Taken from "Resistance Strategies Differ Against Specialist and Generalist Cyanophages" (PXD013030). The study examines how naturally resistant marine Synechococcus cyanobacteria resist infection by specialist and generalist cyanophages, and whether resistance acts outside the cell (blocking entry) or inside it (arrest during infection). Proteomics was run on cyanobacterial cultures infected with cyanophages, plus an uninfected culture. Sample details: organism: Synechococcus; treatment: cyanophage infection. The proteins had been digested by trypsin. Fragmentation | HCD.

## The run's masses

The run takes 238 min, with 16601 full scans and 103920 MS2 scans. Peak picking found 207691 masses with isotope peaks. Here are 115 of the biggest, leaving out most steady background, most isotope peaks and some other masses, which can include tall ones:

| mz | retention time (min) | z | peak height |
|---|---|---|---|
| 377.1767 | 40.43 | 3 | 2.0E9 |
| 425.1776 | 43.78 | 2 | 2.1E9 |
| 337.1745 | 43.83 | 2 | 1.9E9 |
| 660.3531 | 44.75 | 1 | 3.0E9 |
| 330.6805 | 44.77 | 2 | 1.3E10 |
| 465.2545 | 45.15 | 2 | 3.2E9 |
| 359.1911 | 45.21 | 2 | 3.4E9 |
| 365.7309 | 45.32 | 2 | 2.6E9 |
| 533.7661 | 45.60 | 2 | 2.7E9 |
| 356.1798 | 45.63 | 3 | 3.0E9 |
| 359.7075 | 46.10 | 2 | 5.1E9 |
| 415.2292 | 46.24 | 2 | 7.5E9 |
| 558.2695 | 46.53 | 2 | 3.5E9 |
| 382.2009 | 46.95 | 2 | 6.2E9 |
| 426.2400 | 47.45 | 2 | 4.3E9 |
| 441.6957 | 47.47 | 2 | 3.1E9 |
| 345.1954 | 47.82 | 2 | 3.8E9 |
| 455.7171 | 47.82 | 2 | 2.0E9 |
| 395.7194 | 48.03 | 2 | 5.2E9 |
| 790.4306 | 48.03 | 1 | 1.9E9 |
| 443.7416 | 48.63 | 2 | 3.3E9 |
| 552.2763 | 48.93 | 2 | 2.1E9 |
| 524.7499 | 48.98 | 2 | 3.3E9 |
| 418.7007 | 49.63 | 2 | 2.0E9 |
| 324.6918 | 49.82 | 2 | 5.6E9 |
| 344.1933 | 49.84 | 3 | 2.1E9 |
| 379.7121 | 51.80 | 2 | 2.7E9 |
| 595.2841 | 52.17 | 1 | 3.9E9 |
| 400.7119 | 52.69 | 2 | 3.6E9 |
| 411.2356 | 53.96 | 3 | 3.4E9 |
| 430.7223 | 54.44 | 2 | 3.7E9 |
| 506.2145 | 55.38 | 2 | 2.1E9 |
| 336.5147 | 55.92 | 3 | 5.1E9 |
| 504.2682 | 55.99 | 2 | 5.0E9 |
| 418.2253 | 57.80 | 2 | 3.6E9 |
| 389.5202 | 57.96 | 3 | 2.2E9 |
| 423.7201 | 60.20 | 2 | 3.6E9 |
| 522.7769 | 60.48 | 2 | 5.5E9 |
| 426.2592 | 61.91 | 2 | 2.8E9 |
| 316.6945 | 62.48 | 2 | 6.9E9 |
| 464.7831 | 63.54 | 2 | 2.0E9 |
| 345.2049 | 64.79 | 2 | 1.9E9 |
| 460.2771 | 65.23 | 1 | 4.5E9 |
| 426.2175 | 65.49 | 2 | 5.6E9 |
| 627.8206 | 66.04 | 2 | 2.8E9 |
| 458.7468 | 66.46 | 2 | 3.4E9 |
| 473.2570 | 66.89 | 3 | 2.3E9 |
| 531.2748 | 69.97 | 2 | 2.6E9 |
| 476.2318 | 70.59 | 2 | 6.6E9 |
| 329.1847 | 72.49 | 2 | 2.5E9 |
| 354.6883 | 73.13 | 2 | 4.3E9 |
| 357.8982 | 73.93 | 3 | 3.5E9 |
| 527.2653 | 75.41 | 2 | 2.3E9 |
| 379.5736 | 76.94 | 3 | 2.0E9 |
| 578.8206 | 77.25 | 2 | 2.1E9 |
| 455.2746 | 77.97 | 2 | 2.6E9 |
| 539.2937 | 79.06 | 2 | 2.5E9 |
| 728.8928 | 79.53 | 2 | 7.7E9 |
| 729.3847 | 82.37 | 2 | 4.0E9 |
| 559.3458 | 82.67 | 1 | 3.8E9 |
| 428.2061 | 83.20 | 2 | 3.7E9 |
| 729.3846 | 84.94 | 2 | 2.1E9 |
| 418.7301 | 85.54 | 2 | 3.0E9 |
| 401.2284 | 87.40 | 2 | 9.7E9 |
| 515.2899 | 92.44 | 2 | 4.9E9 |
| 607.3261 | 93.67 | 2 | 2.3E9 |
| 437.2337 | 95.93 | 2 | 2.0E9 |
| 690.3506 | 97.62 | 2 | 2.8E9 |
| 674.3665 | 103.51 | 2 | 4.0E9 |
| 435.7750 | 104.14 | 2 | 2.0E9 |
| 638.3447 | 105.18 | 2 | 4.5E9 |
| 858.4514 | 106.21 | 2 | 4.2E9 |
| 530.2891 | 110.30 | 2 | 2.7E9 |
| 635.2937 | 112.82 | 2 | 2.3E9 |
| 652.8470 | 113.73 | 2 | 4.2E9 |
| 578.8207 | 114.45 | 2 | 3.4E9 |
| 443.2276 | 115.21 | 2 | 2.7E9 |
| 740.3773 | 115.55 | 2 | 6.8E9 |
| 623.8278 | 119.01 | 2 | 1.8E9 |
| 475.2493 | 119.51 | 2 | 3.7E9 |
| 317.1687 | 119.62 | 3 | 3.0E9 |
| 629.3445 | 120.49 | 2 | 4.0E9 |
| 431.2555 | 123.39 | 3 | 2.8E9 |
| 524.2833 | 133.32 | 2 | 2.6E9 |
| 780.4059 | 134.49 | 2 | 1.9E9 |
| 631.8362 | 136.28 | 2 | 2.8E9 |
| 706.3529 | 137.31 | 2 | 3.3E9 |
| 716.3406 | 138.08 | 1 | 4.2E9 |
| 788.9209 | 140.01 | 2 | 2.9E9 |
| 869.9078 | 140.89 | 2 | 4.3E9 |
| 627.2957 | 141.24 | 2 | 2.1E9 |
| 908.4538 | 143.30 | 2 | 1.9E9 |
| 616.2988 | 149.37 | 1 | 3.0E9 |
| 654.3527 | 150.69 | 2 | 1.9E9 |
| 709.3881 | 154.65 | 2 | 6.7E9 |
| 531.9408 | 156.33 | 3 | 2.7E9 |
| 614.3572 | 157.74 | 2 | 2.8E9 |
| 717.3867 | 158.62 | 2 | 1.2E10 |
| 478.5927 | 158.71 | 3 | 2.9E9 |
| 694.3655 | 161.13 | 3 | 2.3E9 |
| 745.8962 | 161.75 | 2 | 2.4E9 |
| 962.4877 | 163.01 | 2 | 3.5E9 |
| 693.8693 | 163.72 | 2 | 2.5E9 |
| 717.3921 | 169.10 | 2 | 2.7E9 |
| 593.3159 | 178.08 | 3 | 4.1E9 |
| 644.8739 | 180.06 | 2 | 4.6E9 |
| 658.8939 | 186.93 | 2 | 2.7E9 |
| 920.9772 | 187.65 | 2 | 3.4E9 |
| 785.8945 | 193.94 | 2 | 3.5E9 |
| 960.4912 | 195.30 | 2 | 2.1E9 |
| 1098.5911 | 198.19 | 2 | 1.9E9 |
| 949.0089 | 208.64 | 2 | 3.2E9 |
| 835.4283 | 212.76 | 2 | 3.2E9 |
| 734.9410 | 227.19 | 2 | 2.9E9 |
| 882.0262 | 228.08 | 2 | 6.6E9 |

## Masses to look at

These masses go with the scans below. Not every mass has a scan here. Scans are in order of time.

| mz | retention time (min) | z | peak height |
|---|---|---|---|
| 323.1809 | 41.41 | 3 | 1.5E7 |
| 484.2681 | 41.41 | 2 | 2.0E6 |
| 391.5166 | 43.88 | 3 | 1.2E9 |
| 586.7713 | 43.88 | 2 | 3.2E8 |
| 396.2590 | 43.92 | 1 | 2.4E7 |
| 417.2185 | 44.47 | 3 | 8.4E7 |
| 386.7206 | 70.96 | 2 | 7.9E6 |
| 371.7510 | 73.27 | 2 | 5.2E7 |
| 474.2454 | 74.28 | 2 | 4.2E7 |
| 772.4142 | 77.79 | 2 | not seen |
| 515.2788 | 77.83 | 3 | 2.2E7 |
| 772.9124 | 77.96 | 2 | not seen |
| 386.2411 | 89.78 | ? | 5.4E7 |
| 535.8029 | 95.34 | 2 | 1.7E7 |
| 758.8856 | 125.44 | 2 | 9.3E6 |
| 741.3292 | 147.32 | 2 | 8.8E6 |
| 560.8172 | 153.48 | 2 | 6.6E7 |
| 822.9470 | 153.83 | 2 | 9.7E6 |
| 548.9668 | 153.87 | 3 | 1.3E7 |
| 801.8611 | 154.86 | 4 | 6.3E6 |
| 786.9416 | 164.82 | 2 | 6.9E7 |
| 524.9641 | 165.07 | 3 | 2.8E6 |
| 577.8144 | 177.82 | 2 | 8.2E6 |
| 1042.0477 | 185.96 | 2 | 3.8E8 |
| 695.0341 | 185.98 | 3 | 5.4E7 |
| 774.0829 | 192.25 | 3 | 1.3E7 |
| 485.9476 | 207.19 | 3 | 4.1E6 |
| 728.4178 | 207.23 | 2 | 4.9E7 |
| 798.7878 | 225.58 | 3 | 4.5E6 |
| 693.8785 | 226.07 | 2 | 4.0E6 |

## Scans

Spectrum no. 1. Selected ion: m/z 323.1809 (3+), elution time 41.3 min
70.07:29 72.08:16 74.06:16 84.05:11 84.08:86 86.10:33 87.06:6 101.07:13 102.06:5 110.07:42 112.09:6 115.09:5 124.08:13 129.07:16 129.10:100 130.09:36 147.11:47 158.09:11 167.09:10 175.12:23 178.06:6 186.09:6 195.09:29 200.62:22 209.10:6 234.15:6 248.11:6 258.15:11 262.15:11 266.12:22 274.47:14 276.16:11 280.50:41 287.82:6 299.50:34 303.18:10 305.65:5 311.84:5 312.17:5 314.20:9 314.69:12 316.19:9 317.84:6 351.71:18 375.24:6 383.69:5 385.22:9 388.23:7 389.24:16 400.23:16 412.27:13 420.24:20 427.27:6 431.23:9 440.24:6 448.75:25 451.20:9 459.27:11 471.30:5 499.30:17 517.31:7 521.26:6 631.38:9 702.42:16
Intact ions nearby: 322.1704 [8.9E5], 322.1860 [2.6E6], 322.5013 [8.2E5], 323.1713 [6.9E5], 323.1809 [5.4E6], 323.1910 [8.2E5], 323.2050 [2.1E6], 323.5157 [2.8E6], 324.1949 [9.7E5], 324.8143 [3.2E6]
Plausible peptides:
* AGHAGGKLEK (prob. 99%)
Fragment annotation:
129.10,y1-18
84.08,imm(K-17)
147.11,y1
110.07,imm(H)
280.50,y8^3+
130.09,y1-17
299.50,y9^3+
86.10,imm(L/I)
448.75,y9^2+
266.12,b3
420.24,y8^2+
351.71,y7^2+
74.06,y1^2+
389.24,y3
129.07,b2
702.42,y7
101.07,a2
258.15,y2-18
84.05,imm(E-18)
276.16,y2
316.19,y6^2+
631.38,y6
451.20,b6
248.11,b3-18
440.24,y9-17^2+
186.09,internal AGG
102.06,imm(E)

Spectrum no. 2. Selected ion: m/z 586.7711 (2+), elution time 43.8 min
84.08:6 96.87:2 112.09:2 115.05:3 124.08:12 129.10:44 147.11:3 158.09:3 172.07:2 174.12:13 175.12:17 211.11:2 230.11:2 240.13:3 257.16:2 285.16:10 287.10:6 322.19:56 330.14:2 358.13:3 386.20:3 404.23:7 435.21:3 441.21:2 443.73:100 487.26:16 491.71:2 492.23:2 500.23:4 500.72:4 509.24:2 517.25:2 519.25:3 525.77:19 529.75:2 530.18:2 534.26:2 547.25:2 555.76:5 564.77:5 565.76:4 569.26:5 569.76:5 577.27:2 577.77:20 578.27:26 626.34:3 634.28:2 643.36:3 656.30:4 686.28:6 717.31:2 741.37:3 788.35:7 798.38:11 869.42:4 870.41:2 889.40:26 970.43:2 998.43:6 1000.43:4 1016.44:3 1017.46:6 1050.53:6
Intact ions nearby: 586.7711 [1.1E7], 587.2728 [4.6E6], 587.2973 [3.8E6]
Plausible peptides:
* GGGDAGDRPSGAR (prob. 90%)
Fragment annotation:
443.73,y9^2+
322.19,y6^2+
578.27,parent-17^2+
577.77,parent-18^2+
175.12,y1
487.26,y5
798.38,y8-17
686.28,b8
998.43,b12
287.10,b4
869.42,y9-17
358.13,b5
158.09,y1-17
643.36,y6
115.05,b2
626.34,y6-17
741.37,y7-17
435.21,y9-17^2+
172.07,b3
530.18,b7
112.09,imm(R-17)
970.43,a12
529.75,y11^2+
492.23,y10-18^2+
330.14,a5

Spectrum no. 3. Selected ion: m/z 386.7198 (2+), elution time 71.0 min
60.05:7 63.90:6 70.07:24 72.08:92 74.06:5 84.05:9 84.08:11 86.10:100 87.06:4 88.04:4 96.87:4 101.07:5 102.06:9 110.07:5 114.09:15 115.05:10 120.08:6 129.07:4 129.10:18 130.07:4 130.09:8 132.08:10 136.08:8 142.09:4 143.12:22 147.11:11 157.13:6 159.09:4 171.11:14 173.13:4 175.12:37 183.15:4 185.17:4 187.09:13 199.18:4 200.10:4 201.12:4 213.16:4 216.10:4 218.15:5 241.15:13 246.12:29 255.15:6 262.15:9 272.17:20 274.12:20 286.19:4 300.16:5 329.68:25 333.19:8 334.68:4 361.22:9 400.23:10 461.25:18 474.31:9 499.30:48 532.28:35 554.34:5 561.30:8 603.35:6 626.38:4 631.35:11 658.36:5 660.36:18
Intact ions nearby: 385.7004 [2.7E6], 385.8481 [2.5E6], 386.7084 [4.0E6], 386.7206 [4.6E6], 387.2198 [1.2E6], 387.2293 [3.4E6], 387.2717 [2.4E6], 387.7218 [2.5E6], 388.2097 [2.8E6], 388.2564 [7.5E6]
Plausible peptides:
* (ac)-VVAQASR (prob. 99%)
Fragment annotation:
72.08,imm(V)
175.12,y1
532.28,y5
461.25,y4
114.09,a1
241.15,b2
631.35,y6
84.05,imm(Q-17)
262.15,y2
333.19,y3
60.05,imm(S)
101.07,imm(Q)
142.09,b1
213.16,a2

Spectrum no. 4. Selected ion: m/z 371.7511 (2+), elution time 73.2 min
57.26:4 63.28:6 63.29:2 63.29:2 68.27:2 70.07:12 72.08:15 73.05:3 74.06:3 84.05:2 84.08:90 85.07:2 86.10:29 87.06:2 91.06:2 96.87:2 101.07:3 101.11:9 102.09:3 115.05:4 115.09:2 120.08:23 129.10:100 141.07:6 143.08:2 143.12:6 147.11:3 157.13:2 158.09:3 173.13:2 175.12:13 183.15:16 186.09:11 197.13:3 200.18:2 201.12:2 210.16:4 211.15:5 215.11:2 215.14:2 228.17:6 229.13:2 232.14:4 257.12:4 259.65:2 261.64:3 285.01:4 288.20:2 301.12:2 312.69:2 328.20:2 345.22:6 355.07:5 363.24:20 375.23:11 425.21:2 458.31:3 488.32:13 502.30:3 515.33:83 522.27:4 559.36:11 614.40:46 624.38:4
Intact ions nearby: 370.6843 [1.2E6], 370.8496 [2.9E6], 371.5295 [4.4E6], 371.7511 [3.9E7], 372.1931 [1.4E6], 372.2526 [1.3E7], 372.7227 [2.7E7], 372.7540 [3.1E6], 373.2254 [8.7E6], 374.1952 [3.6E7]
Plausible peptides:
* KVGLLGR (prob. 99%)
Fragment annotation:
84.08,imm(K-17)
515.33,y5
614.40,y6
86.10,imm(L/I)
363.24,parent-17^2+
72.08,imm(V)
175.12,y1
101.11,a1
345.22,y3
228.17,b2
211.15,b2-17
232.14,y2
210.16,b2-18
458.31,y4
158.09,y1-17
200.18,a2
328.20,y3-17
215.11,y2-17
Further peaks fit a co-eluting peptide: GGAALSIR, charge 2, m/z 372.72; its peaks: b2 115.05, b3 186.09, b4 257.12, y2 288.20, y3 375.23, y4 488.32, y5 559.36

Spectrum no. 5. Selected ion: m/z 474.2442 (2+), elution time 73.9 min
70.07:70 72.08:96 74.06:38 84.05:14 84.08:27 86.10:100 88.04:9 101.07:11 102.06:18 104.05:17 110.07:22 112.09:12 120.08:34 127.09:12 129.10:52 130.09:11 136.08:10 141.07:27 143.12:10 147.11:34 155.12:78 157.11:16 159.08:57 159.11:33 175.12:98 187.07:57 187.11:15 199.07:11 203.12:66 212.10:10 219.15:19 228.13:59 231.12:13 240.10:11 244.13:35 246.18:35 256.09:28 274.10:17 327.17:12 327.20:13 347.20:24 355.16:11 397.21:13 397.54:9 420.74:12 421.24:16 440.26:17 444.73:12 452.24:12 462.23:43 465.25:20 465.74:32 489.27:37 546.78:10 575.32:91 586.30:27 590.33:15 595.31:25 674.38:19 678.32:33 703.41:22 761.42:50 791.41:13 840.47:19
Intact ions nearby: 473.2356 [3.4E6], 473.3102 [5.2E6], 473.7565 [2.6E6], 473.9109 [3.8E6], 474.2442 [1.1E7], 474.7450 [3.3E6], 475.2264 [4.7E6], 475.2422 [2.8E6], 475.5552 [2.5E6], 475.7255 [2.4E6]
Plausible peptides:
* GESVLDTAR (prob. 99%)
Fragment annotation:
86.10,imm(L/I)
175.12,y1
72.08,imm(V)
575.32,y5
159.08,a2
187.07,b2
761.42,y7
462.23,y4
74.06,imm(T)
256.09,b3-18
347.20,y3
674.38,y6
102.06,imm(E)
274.10,b3
157.11,y1-18
84.05,imm(E-18)
112.09,imm(R-17)
355.16,b4-18
88.04,imm(D)

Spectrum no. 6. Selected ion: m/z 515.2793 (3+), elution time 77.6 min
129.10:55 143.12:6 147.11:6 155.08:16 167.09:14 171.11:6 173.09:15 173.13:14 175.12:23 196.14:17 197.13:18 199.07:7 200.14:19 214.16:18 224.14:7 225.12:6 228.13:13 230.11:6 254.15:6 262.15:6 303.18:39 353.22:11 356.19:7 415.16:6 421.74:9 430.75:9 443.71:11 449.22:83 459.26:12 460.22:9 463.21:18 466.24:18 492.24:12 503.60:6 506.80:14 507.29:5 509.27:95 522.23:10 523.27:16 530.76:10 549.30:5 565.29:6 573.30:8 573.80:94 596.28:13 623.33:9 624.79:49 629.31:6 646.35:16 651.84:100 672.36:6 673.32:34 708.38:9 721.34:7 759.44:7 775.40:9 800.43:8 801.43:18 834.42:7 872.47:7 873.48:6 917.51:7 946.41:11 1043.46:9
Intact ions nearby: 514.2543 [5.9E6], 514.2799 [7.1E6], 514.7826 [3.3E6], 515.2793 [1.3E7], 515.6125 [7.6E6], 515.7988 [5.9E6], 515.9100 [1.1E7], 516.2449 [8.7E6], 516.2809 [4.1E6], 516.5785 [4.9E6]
Plausible peptides:
* QLGVTNRPESSLSR (prob. 98%)
Fragment annotation:
651.84,y12^2+
509.27,parent-18^3+
573.80,y10^2+
175.12,y1
214.16,a2
523.27,y9^2+
708.38,y13^2+
623.33,y11^2+
775.40,y7
224.14,b2-18
225.12,b2-17
262.15,y2
549.30,y5

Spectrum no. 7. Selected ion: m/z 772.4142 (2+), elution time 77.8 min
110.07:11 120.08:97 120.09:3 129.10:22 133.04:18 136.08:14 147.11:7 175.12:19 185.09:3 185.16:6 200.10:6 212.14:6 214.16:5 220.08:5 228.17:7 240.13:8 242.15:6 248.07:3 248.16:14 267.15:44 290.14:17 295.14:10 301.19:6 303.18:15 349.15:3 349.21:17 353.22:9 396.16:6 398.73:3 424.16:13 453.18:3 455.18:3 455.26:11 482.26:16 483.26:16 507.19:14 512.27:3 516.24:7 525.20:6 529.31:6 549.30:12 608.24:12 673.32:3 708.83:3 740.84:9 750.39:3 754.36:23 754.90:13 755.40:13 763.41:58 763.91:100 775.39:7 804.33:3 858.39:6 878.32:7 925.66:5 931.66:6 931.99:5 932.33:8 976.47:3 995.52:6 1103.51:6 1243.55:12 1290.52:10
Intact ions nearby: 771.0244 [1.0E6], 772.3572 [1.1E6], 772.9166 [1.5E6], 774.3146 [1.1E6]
Same neutral mass as scan 6, at another charge and at about the same time. Recurring here: that scan's y1, y5 and y7.
Plausible peptides:
* QLGVTNRPESSLSR (prob. 90%)
Fragment annotation:
763.91,parent-17^2+
763.41,parent-18^2+
175.12,y1
482.26,b5-17
549.30,y5
775.39,y7
242.15,b2
995.52,b9
214.16,a2

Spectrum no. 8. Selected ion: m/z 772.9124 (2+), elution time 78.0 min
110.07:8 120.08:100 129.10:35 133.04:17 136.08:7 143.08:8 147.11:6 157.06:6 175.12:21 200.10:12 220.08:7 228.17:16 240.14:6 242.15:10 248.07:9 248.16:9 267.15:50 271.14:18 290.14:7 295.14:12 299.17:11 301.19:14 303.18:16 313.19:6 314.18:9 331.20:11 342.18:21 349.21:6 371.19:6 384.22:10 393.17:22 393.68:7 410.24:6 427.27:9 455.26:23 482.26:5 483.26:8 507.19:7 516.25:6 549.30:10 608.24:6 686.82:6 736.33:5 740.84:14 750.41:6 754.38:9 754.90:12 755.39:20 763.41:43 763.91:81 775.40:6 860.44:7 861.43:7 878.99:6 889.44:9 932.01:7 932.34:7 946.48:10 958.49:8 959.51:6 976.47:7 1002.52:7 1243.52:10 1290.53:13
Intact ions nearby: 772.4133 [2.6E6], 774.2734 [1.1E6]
Plausible peptides:
* QLGVTNRPESSLSR with an M+1 precursor (prob. 45%)
Fragment annotation:
763.91,parent-17^2+
763.41,parent-18^2+
175.12,y1
299.17,b3
549.30,y5
242.15,b2
775.40,y7
482.26,b5-17

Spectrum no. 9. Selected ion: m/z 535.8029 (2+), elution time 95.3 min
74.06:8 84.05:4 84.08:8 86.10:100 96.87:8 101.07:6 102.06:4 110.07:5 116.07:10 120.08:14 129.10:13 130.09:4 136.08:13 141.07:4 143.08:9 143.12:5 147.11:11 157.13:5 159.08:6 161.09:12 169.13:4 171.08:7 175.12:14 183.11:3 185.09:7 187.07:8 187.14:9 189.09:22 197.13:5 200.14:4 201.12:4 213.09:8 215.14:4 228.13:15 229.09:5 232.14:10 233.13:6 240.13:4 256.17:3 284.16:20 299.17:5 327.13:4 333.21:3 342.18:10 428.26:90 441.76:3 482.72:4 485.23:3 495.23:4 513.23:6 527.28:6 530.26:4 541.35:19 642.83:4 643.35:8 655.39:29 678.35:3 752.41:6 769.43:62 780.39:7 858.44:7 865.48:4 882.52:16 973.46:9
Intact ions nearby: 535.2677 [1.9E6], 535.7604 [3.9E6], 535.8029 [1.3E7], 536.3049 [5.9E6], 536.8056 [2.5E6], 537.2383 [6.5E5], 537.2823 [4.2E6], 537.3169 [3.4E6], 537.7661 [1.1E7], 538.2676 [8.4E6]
Plausible peptides:
* STINNLPVGR (prob. 99%)
Fragment annotation:
86.10,imm(L/I)
428.26,y4
769.43,y7
655.39,y6
189.09,b2
284.16,b3-18
541.35,y5
882.52,y8
228.13,internal IN
175.12,y1
161.09,a2
342.18,internal INN
232.14,y2
187.14,internal TI-28
643.35,b6
74.06,imm(T)
171.08,b2-18
513.23,b5-17
752.41,y7-17
197.13,internal PV
229.09,internal NN
215.14,internal TI
865.48,y8-17
200.14,internal IN-28
169.13,internal PV-28
530.26,b5
441.76,y8^2+

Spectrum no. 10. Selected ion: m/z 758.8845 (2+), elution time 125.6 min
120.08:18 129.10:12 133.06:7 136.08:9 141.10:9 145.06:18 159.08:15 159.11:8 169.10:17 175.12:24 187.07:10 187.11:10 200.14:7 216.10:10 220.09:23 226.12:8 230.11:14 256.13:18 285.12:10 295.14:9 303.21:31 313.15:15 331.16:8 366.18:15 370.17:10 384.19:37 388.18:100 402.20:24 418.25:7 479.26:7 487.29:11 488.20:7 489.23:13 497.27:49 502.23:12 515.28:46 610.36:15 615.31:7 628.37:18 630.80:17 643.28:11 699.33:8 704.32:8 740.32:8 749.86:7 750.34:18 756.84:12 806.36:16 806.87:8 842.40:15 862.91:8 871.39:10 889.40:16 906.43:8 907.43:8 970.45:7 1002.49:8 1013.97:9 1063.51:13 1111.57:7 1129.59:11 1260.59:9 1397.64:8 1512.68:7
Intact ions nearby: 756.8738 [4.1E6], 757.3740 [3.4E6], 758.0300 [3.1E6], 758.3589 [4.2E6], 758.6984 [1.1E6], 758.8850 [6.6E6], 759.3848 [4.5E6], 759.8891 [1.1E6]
Plausible peptides:
* SAATALIGQTNTPASGG (prob. 99%)
Fragment annotation:
388.18,y5
497.27,b6-18
515.28,b6
384.19,b5-18
402.20,b5
220.09,y3
256.13,internal PAS
628.37,b7
145.06,internal SG
169.10,internal PA
889.40,y10
610.36,b7-18
159.08,b2
313.15,b4-18
230.11,b3
489.23,y6
487.29,a6
1129.59,b12
216.10,internal TN
370.17,y5-18
871.39,y10-18
141.10,internal PA-28
331.16,b4
1002.49,y11
704.32,y8
133.06,y2
1111.57,b12-18

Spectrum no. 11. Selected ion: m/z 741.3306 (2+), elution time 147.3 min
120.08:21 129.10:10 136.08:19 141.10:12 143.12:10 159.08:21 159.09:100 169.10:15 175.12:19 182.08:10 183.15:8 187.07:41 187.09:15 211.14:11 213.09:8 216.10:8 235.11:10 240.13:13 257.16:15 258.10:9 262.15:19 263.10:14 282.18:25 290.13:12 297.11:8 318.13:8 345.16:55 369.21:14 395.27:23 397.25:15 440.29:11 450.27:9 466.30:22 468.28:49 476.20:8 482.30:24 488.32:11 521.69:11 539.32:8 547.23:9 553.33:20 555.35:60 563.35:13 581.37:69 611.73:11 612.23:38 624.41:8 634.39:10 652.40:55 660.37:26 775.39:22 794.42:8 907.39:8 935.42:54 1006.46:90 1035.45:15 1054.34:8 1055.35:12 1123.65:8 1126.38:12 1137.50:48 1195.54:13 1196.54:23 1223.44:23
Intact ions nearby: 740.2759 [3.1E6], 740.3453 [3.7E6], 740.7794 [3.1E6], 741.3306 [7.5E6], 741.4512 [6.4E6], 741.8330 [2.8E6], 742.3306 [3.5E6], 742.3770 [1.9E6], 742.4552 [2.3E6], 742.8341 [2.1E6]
Plausible peptides:
* SAWMAC(cam)DGDLISR (prob. 99%)
Fragment annotation:
159.09,imm(W)
1006.46,y9
345.16,b3
935.42,y8
1137.50,y10
660.37,y6
775.39,y7
159.08,b2
262.15,y2
175.12,y1
488.32,y4
476.20,b4

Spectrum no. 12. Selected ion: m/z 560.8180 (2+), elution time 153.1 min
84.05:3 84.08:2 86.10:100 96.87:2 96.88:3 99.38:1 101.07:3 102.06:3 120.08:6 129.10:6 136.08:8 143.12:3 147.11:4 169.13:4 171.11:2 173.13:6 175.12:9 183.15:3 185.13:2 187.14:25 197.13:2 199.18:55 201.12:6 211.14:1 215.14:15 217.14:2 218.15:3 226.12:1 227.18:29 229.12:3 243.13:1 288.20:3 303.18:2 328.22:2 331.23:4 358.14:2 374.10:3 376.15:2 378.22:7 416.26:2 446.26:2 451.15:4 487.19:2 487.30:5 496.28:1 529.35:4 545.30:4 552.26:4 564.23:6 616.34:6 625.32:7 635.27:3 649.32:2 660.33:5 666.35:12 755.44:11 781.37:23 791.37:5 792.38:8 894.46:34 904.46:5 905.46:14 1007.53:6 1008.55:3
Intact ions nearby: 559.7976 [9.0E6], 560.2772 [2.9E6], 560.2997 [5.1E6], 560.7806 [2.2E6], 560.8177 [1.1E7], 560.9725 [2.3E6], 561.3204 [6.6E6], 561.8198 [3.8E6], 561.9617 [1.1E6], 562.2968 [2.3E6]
Plausible peptides:
* ILIDGYDIAK (prob. 99%)
Fragment annotation:
86.10,imm(L/I)
199.18,a2
894.46,y8
227.18,b2
781.37,y7
666.35,y6
136.08,imm(Y)
1007.53,y9
201.12,y2-17
129.10,y1-18
147.11,y1
451.15,internal DGYD
331.23,y3
218.15,y2
229.12,internal ID
446.26,y4
84.08,imm(K-17)
649.32,y6-17
185.13,internal IA
Further peaks fit a co-eluting peptide: TLLMDLEQR, charge 2, m/z 559.80; its peaks: y1 175.12, b2 215.14, y2 303.18, b3 328.22, y4 545.30, y5 660.33, y6 791.37, y7 904.46

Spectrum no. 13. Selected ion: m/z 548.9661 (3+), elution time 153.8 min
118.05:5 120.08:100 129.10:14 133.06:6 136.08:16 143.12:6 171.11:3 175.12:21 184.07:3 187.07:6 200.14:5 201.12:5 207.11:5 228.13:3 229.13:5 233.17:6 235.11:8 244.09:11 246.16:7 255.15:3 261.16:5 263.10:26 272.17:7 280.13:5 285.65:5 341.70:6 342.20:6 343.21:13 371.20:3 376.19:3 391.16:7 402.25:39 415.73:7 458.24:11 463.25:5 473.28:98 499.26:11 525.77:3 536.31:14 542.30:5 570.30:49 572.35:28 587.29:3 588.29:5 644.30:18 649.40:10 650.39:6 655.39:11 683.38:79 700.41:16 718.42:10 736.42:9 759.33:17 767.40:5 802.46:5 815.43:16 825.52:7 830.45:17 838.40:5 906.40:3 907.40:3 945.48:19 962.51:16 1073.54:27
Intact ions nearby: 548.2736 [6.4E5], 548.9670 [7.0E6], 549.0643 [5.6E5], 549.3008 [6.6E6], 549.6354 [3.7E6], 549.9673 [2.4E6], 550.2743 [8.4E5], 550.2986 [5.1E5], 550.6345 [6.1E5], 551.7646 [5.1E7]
Plausible peptides:
* RVDQALFDQVAGVAR (prob. 99%)
Fragment annotation:
120.08,b2-17^2+
473.28,y5
683.38,b6
570.30,b5
402.25,y4
572.35,y6
1073.54,b9
263.10,internal FD
175.12,y1
945.48,b8
830.45,b7
700.41,y7
815.43,y8
962.51,y9
343.21,a3
499.26,b4
655.39,a6
244.09,internal DQ
235.11,internal FD-28
415.73,b7^2+
246.16,y2
391.16,internal FDQ
233.17,internal LF-28
342.20,b6^2+
143.12,internal VA-28
261.16,internal LF
542.30,a5
802.46,a7
200.14,internal QV-28
285.65,b5^2+
229.13,y2-17
376.19,internal LFD
228.13,internal QV
171.11,internal VA
371.20,b3

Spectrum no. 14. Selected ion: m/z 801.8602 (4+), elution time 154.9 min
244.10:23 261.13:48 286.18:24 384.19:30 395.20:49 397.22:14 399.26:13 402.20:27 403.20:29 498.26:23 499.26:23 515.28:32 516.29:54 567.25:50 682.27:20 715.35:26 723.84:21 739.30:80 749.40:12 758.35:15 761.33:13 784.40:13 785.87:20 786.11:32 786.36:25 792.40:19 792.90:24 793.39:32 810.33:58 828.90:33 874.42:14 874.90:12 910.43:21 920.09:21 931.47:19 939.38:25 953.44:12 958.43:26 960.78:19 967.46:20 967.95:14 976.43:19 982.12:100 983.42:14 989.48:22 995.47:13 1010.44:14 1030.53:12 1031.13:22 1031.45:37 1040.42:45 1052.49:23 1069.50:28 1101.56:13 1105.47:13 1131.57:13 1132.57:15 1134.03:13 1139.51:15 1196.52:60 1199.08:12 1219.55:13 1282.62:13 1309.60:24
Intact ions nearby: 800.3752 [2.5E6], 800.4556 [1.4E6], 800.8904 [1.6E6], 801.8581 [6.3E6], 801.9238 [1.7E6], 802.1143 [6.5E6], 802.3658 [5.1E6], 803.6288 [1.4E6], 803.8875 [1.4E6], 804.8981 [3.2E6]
Plausible peptides:
* LM(ox)ADTM(ox)DKEGFNYPLHLGVTEAGDGDYGR (prob. 99%)
Fragment annotation:
982.12,y27^3+
739.30,y7
1196.52,y12
810.33,y8
567.25,y5
395.20,y3
261.13,b2
1040.42,y10
828.90,y16^2+
1069.50,y20^2+
958.43,y26^3+
939.38,y9
1309.60,y13
1031.13,y28^3+
920.09,y25^3+
910.43,y17^2+
723.84,y14^2+
682.27,y6
967.46,y18^2+
1139.51,y11
1134.03,y21^2+

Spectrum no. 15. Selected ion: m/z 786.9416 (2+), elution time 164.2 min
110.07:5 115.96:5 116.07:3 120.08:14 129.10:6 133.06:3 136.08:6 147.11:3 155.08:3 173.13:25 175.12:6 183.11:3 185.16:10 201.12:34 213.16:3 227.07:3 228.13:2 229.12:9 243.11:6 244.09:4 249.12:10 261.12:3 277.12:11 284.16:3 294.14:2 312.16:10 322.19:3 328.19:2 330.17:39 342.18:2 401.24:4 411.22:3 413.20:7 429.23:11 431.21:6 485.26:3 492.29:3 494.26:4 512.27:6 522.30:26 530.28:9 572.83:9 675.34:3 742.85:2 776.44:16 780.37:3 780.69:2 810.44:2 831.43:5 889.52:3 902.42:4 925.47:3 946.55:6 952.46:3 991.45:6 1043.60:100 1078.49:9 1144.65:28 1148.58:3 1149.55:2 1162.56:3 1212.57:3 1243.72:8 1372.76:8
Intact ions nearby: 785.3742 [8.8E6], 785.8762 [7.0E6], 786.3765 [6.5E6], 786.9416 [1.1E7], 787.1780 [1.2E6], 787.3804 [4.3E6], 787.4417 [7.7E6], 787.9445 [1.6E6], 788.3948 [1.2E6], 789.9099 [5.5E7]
Plausible peptides:
* TVEVTPGIGQVAVFR (prob. 99%)
Fragment annotation:
1043.60,y10
330.17,b3
201.12,b2
1144.65,y11
522.30,y10^2+
173.13,a2
776.44,y7
120.08,imm(F)
429.23,b4
312.16,b3-18
229.12,internal VE
572.83,y11^2+
530.28,b5
1243.72,y12
1372.76,y13
512.27,b5-18
946.55,y9
175.12,y1
401.24,a4
322.19,y2
183.11,b2-18
492.29,y4
889.52,y8
155.08,internal PG
411.22,b4-18
228.13,internal QV
328.19,internal VEV

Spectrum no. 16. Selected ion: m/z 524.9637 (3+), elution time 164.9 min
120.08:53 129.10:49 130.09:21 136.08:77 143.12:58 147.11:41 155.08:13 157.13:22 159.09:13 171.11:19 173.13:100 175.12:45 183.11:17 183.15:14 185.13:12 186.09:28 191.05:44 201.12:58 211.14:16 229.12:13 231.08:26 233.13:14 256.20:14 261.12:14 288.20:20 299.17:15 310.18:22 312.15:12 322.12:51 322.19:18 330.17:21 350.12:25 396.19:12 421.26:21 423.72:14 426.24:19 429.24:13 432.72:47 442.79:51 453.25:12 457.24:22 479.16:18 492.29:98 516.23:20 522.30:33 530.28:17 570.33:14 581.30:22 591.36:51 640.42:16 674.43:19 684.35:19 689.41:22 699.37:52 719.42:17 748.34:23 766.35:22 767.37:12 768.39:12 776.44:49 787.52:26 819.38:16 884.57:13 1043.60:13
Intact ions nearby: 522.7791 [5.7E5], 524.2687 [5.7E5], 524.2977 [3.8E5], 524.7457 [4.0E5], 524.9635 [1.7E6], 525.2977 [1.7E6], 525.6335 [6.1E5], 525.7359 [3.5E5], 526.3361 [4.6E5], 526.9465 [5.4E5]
Same neutral mass as scan 15, in a different charge state. The peaks in common include scan 15's b4, b5, y1, y2, y4, y7, y10 and y10^2+.
Plausible peptides:
* TVEVTPGIGQVAVFR (prob. 99%)
Fragment annotation:
173.13,a2
492.29,y4
201.12,b2
120.08,imm(F)
591.36,y5
776.44,y7
175.12,y1
522.30,y10^2+
330.17,b3
421.26,y3
684.35,b7
322.19,y2
183.11,b2-18
530.28,b5
719.42,y6
299.17,internal IGQ
1043.60,y10
429.24,b4
453.25,internal PGIGQ
312.15,b3-18

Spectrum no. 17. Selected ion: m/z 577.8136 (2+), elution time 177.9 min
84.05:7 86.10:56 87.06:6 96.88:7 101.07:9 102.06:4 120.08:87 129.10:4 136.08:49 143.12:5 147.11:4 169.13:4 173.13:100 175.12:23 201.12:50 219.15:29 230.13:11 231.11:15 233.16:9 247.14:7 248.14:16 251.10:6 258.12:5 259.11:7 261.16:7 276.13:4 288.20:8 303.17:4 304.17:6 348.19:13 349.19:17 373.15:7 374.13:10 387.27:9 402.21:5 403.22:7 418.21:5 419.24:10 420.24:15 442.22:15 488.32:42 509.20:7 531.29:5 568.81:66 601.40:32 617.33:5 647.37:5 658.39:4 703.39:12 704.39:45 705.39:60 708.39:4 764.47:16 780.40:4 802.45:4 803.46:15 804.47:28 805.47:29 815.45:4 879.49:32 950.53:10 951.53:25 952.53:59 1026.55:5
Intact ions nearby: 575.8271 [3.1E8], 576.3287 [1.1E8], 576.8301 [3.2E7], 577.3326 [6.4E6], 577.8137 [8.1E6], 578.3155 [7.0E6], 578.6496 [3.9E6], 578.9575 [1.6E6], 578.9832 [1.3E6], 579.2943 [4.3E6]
Plausible peptides:
* QFDYLTVLR (prob. 99%)
Fragment annotation:
173.13,internal TV-28
120.08,imm(F)
568.81,parent-18^2+
86.10,imm(L/I)
201.12,internal TV
136.08,imm(Y)
488.32,y4
879.49,y7
601.40,y5
175.12,y1
248.14,a2
764.47,y6
374.13,b3-17
387.27,y3
101.07,a1
288.20,y2
84.05,imm(Q-17)
373.15,b3-18
259.11,b2-17
258.12,b2-18
276.13,b2

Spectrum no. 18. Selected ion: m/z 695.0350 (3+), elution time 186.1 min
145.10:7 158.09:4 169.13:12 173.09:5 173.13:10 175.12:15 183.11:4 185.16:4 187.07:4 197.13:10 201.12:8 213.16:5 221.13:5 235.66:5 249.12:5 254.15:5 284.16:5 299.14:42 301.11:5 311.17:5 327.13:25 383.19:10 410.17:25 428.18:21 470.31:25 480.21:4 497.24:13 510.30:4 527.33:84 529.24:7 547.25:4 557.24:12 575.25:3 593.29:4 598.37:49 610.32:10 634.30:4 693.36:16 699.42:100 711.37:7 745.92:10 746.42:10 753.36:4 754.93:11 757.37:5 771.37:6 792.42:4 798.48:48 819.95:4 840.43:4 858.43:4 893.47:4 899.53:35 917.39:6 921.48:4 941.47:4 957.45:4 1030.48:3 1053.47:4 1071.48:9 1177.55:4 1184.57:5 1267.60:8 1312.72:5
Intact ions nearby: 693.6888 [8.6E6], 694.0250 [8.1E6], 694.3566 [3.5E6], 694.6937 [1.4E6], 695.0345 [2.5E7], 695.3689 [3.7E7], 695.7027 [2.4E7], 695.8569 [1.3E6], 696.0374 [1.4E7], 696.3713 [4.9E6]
Plausible peptides:
* YYTFPVGENLTVTAGPVVR (prob. 99%)
Fragment annotation:
699.42,y7
527.33,y5
598.37,y6
798.48,y8
299.14,a2
899.53,y9
470.31,y4
327.13,b2
410.17,b3-18
428.18,b3
175.12,y1
497.24,internal PVGEN
557.24,b4-18
169.13,internal PV-28
754.93,y15^2+
746.42,y15-18^2+ iso1
383.19,internal PVGE
173.13,internal TV-28
610.32,internal PVGENL
197.13,internal PV
745.92,y15-18^2+
1071.48,b9
201.12,internal TV
1267.60,b11-18
145.10,internal TA-28
771.37,b6
221.13,internal TF-28
1184.57,b10
254.15,internal PVG
173.09,internal TA
249.12,internal TF
1312.72,y13
301.11,internal GEN
235.66,y4^2+
183.11,internal TV-18
187.07,internal GE
158.09,y1-17
510.30,y5-17
957.45,b8
1053.47,b9-18
753.36,b6-18
819.95,y16-17^2+
547.25,a4
575.25,b4

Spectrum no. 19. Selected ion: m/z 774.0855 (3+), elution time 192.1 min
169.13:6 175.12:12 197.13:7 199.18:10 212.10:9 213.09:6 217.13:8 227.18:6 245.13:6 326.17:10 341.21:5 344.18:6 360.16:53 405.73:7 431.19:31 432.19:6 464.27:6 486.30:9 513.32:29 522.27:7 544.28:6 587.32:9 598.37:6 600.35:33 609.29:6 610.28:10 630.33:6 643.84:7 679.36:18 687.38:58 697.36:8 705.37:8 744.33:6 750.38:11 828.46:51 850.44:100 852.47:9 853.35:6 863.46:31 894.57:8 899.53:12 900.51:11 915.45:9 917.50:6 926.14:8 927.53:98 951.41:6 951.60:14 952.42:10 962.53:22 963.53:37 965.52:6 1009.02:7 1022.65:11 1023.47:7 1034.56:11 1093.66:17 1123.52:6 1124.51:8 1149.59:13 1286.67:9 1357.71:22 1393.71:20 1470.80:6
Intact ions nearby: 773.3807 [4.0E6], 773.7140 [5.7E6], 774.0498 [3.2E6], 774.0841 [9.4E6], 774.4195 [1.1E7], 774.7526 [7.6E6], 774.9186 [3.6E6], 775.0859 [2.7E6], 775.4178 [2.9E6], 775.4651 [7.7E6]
Plausible peptides:
* RLGASLTEVPFDAIYSSPLQR (prob. 99%)
Fragment annotation:
850.44,y7
927.53,b9
687.38,y6
360.16,internal PFD
828.46,b8
963.53,y8
600.35,y5
431.19,internal PFDA
513.32,y4
1357.71,b13
1393.71,y12
679.36,b13^2+
1149.59,y10
899.53,a9
175.12,y1
1034.56,y9
326.17,internal EVP
1286.67,b12
697.36,y12^2+
217.13,internal PF-28
643.84,b12^2+
405.73,b8-18^2+
197.13,internal VP
598.37,b6
344.18,internal LTE
544.28,internal PFDAI
1470.80,b14
169.13,internal VP-28
464.27,b9^2+
245.13,internal PF
341.21,b7-18^2+

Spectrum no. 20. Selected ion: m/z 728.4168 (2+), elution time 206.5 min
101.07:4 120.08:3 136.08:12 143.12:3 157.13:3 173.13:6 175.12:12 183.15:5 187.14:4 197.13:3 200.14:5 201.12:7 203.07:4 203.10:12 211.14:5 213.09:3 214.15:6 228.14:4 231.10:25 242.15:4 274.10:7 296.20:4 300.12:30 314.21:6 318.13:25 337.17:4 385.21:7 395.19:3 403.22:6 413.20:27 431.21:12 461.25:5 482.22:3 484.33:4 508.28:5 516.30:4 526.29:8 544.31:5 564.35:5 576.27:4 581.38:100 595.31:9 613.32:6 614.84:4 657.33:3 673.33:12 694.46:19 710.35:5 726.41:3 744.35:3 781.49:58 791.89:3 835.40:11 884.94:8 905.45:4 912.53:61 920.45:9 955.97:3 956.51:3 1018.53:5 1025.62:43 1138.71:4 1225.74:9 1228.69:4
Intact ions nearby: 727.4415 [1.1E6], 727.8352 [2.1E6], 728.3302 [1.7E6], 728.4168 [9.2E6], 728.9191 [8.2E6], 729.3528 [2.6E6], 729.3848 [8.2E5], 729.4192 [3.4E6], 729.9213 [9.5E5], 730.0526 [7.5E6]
Plausible peptides:
* TESILMSLPPLVR (prob. 99%)
Fragment annotation:
581.38,y5
912.53,y8
781.49,y7
1025.62,y9
300.12,b3-18
413.20,b4-18
231.10,b2
318.13,b3
694.46,y6
431.21,b4
203.10,a2
175.12,y1
1225.74,y11
201.12,internal SI
173.13,internal SI-28
314.21,internal SIL
403.22,a4
211.14,internal LP
183.15,internal LP-28
564.35,y5-17
484.33,y4
296.20,internal SIL-18
657.33,b6-18
213.09,b2-18

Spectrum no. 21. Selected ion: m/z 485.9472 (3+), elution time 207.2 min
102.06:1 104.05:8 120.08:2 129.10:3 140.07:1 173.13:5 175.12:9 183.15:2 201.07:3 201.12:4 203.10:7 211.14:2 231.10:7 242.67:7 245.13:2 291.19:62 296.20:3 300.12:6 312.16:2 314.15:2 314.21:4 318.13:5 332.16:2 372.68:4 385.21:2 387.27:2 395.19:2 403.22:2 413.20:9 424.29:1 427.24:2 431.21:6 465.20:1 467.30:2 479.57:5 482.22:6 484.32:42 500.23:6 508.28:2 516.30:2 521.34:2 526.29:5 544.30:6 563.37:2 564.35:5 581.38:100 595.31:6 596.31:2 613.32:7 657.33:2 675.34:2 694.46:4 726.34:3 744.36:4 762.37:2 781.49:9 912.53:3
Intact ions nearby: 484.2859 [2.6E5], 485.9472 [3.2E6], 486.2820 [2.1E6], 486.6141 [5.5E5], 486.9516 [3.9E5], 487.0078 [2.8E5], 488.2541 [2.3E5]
The same neutral mass as scan 20, in a different charge state. Shared peaks include scan 20's b3, b4, y1, y4, y5, y6, y7 and y8.
Plausible peptides:
* TESILMSLPPLVR (prob. 99%)
Fragment annotation:
581.38,y5
291.19,y5^2+
484.32,y4
413.20,b4-18
781.49,y7
175.12,y1
104.05,imm(M)
231.10,b2
242.67,y4^2+
203.10,a2
431.21,b4
300.12,b3-18
544.30,b5
526.29,b5-18
318.13,b3
564.35,y5-17
173.13,internal SI-28
744.36,b7-18
201.12,internal SI
314.21,internal SIL
694.46,y6
296.20,internal SIL-18
912.53,y8
211.14,internal LP
387.27,y3
403.22,a4
657.33,b6-18
314.15,internal LMS-18
183.15,internal LP-28
467.30,y4-17
762.37,b7
516.30,a5
332.16,internal LMS
245.13,internal LM
675.34,b6
102.06,imm(E)

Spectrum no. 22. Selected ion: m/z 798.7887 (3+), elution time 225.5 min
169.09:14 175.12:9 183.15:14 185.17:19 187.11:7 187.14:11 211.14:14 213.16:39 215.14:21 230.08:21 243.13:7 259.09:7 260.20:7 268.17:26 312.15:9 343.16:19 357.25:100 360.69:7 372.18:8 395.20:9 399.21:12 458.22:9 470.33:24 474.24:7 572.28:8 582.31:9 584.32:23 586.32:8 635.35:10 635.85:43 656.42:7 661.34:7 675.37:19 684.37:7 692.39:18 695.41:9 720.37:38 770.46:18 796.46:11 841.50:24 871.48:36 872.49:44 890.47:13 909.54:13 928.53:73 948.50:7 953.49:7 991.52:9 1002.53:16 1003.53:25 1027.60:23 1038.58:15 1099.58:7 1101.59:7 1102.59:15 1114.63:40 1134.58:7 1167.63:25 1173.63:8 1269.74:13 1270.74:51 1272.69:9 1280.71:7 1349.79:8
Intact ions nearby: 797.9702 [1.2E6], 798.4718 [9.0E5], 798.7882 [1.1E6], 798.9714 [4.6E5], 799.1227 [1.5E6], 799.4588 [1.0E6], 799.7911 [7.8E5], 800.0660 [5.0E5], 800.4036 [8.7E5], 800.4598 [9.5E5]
Plausible peptides:
* LTDQKPLLEELSVSANWLPLK (prob. 90%)
Fragment annotation:
357.25,y3
928.53,y8
1114.63,y10
1167.63,b10
470.33,y4
841.50,y7
584.32,b10^2+
1027.60,y9
215.14,b2
675.37,b12-18^2+
770.46,y6
1038.58,b9
211.14,internal PL
183.15,internal PL-28
909.54,b8
187.14,a2
796.46,b7
458.22,b4
312.15,b3-18
582.31,internal PLLEE
372.18,internal LEE
586.32,b5
684.37,b12^2+
260.20,y2
656.42,y5
243.13,internal LE
259.09,internal EE
187.11,internal SV
1280.71,b11
Further peaks fit a co-eluting peptide: NDIPSVLNTFTAETGLPIDYGR, charge 3, m/z 798.41; its peaks: b2 230.08, b3 343.16, y3 395.20, y6 720.37, y8 890.47, y9 991.52

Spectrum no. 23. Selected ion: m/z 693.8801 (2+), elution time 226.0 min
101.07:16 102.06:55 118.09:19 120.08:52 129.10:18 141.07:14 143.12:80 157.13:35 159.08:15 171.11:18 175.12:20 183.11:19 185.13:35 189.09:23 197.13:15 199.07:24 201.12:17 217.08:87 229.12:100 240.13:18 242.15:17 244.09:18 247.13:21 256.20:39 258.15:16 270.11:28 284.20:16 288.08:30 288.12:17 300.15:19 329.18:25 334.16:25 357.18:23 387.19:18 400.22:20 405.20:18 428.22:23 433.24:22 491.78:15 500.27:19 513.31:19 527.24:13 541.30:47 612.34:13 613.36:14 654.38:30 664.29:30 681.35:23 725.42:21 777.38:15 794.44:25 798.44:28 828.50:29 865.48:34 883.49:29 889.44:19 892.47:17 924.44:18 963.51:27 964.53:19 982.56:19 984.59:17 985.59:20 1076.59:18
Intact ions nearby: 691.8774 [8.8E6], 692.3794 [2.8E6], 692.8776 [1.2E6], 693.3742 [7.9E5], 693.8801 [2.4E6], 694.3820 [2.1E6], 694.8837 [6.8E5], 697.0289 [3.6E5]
Plausible peptides:
* ALDQLLASAVASEV (prob. 99%)
Fragment annotation:
229.12,y2-18
102.06,imm(E)
541.30,b5
185.13,b2
157.13,a2
865.48,b9-18
654.38,b6
883.49,b9
270.11,internal ASE-18
334.16,y3
329.18,internal ASAV
794.44,b8-18
428.22,b4
357.18,internal LDQ
247.13,y2
725.42,b7
400.22,a4
300.15,b3
118.09,y1
513.31,a5
982.56,b10
405.20,y4
387.19,y4-18
240.13,internal SAV-18
288.12,internal ASE
242.15,internal AVA
258.15,internal SAV
101.07,imm(Q)

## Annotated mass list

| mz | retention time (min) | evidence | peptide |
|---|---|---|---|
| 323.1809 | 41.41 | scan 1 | AGHAGGKLEK |
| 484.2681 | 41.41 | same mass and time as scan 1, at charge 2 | AGHAGGKLEK |
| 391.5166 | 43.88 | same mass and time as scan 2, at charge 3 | GGGDAGDRPSGAR |
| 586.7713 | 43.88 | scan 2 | GGGDAGDRPSGAR |
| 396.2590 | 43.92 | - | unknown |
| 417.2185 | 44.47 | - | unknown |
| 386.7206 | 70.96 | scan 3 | (ac)-VVAQASR |
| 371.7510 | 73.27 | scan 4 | KVGLLGR |
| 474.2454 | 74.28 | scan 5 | GESVLDTAR |
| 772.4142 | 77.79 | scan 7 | QLGVTNRPESSLSR |
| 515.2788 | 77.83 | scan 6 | QLGVTNRPESSLSR |
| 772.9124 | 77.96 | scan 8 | QLGVTNRPESSLSR with an M+1 precursor (only a guess) |
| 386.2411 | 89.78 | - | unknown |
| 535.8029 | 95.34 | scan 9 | STINNLPVGR |
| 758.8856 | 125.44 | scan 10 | SAATALIGQTNTPASGG |
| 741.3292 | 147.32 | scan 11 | SAWMAC(cam)DGDLISR |
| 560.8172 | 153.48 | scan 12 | ILIDGYDIAK |
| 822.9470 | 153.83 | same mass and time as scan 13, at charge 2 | RVDQALFDQVAGVAR |
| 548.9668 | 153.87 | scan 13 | RVDQALFDQVAGVAR |
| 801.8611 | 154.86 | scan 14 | LM(ox)ADTM(ox)DKEGFNYPLHLGVTEAGDGDYGR |
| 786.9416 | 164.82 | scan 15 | TVEVTPGIGQVAVFR |
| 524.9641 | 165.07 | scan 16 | TVEVTPGIGQVAVFR |
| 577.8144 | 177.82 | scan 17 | QFDYLTVLR |
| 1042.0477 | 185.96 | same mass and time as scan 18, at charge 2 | YYTFPVGENLTVTAGPVVR |
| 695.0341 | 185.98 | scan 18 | YYTFPVGENLTVTAGPVVR |
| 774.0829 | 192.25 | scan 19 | RLGASLTEVPFDAIYSSPLQR |
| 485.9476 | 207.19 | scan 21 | TESILMSLPPLVR |
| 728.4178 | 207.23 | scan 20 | TESILMSLPPLVR |
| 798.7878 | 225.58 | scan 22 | LTDQKPLLEELSVSANWLPLK |
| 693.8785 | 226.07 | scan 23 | ALDQLLASAVASEV |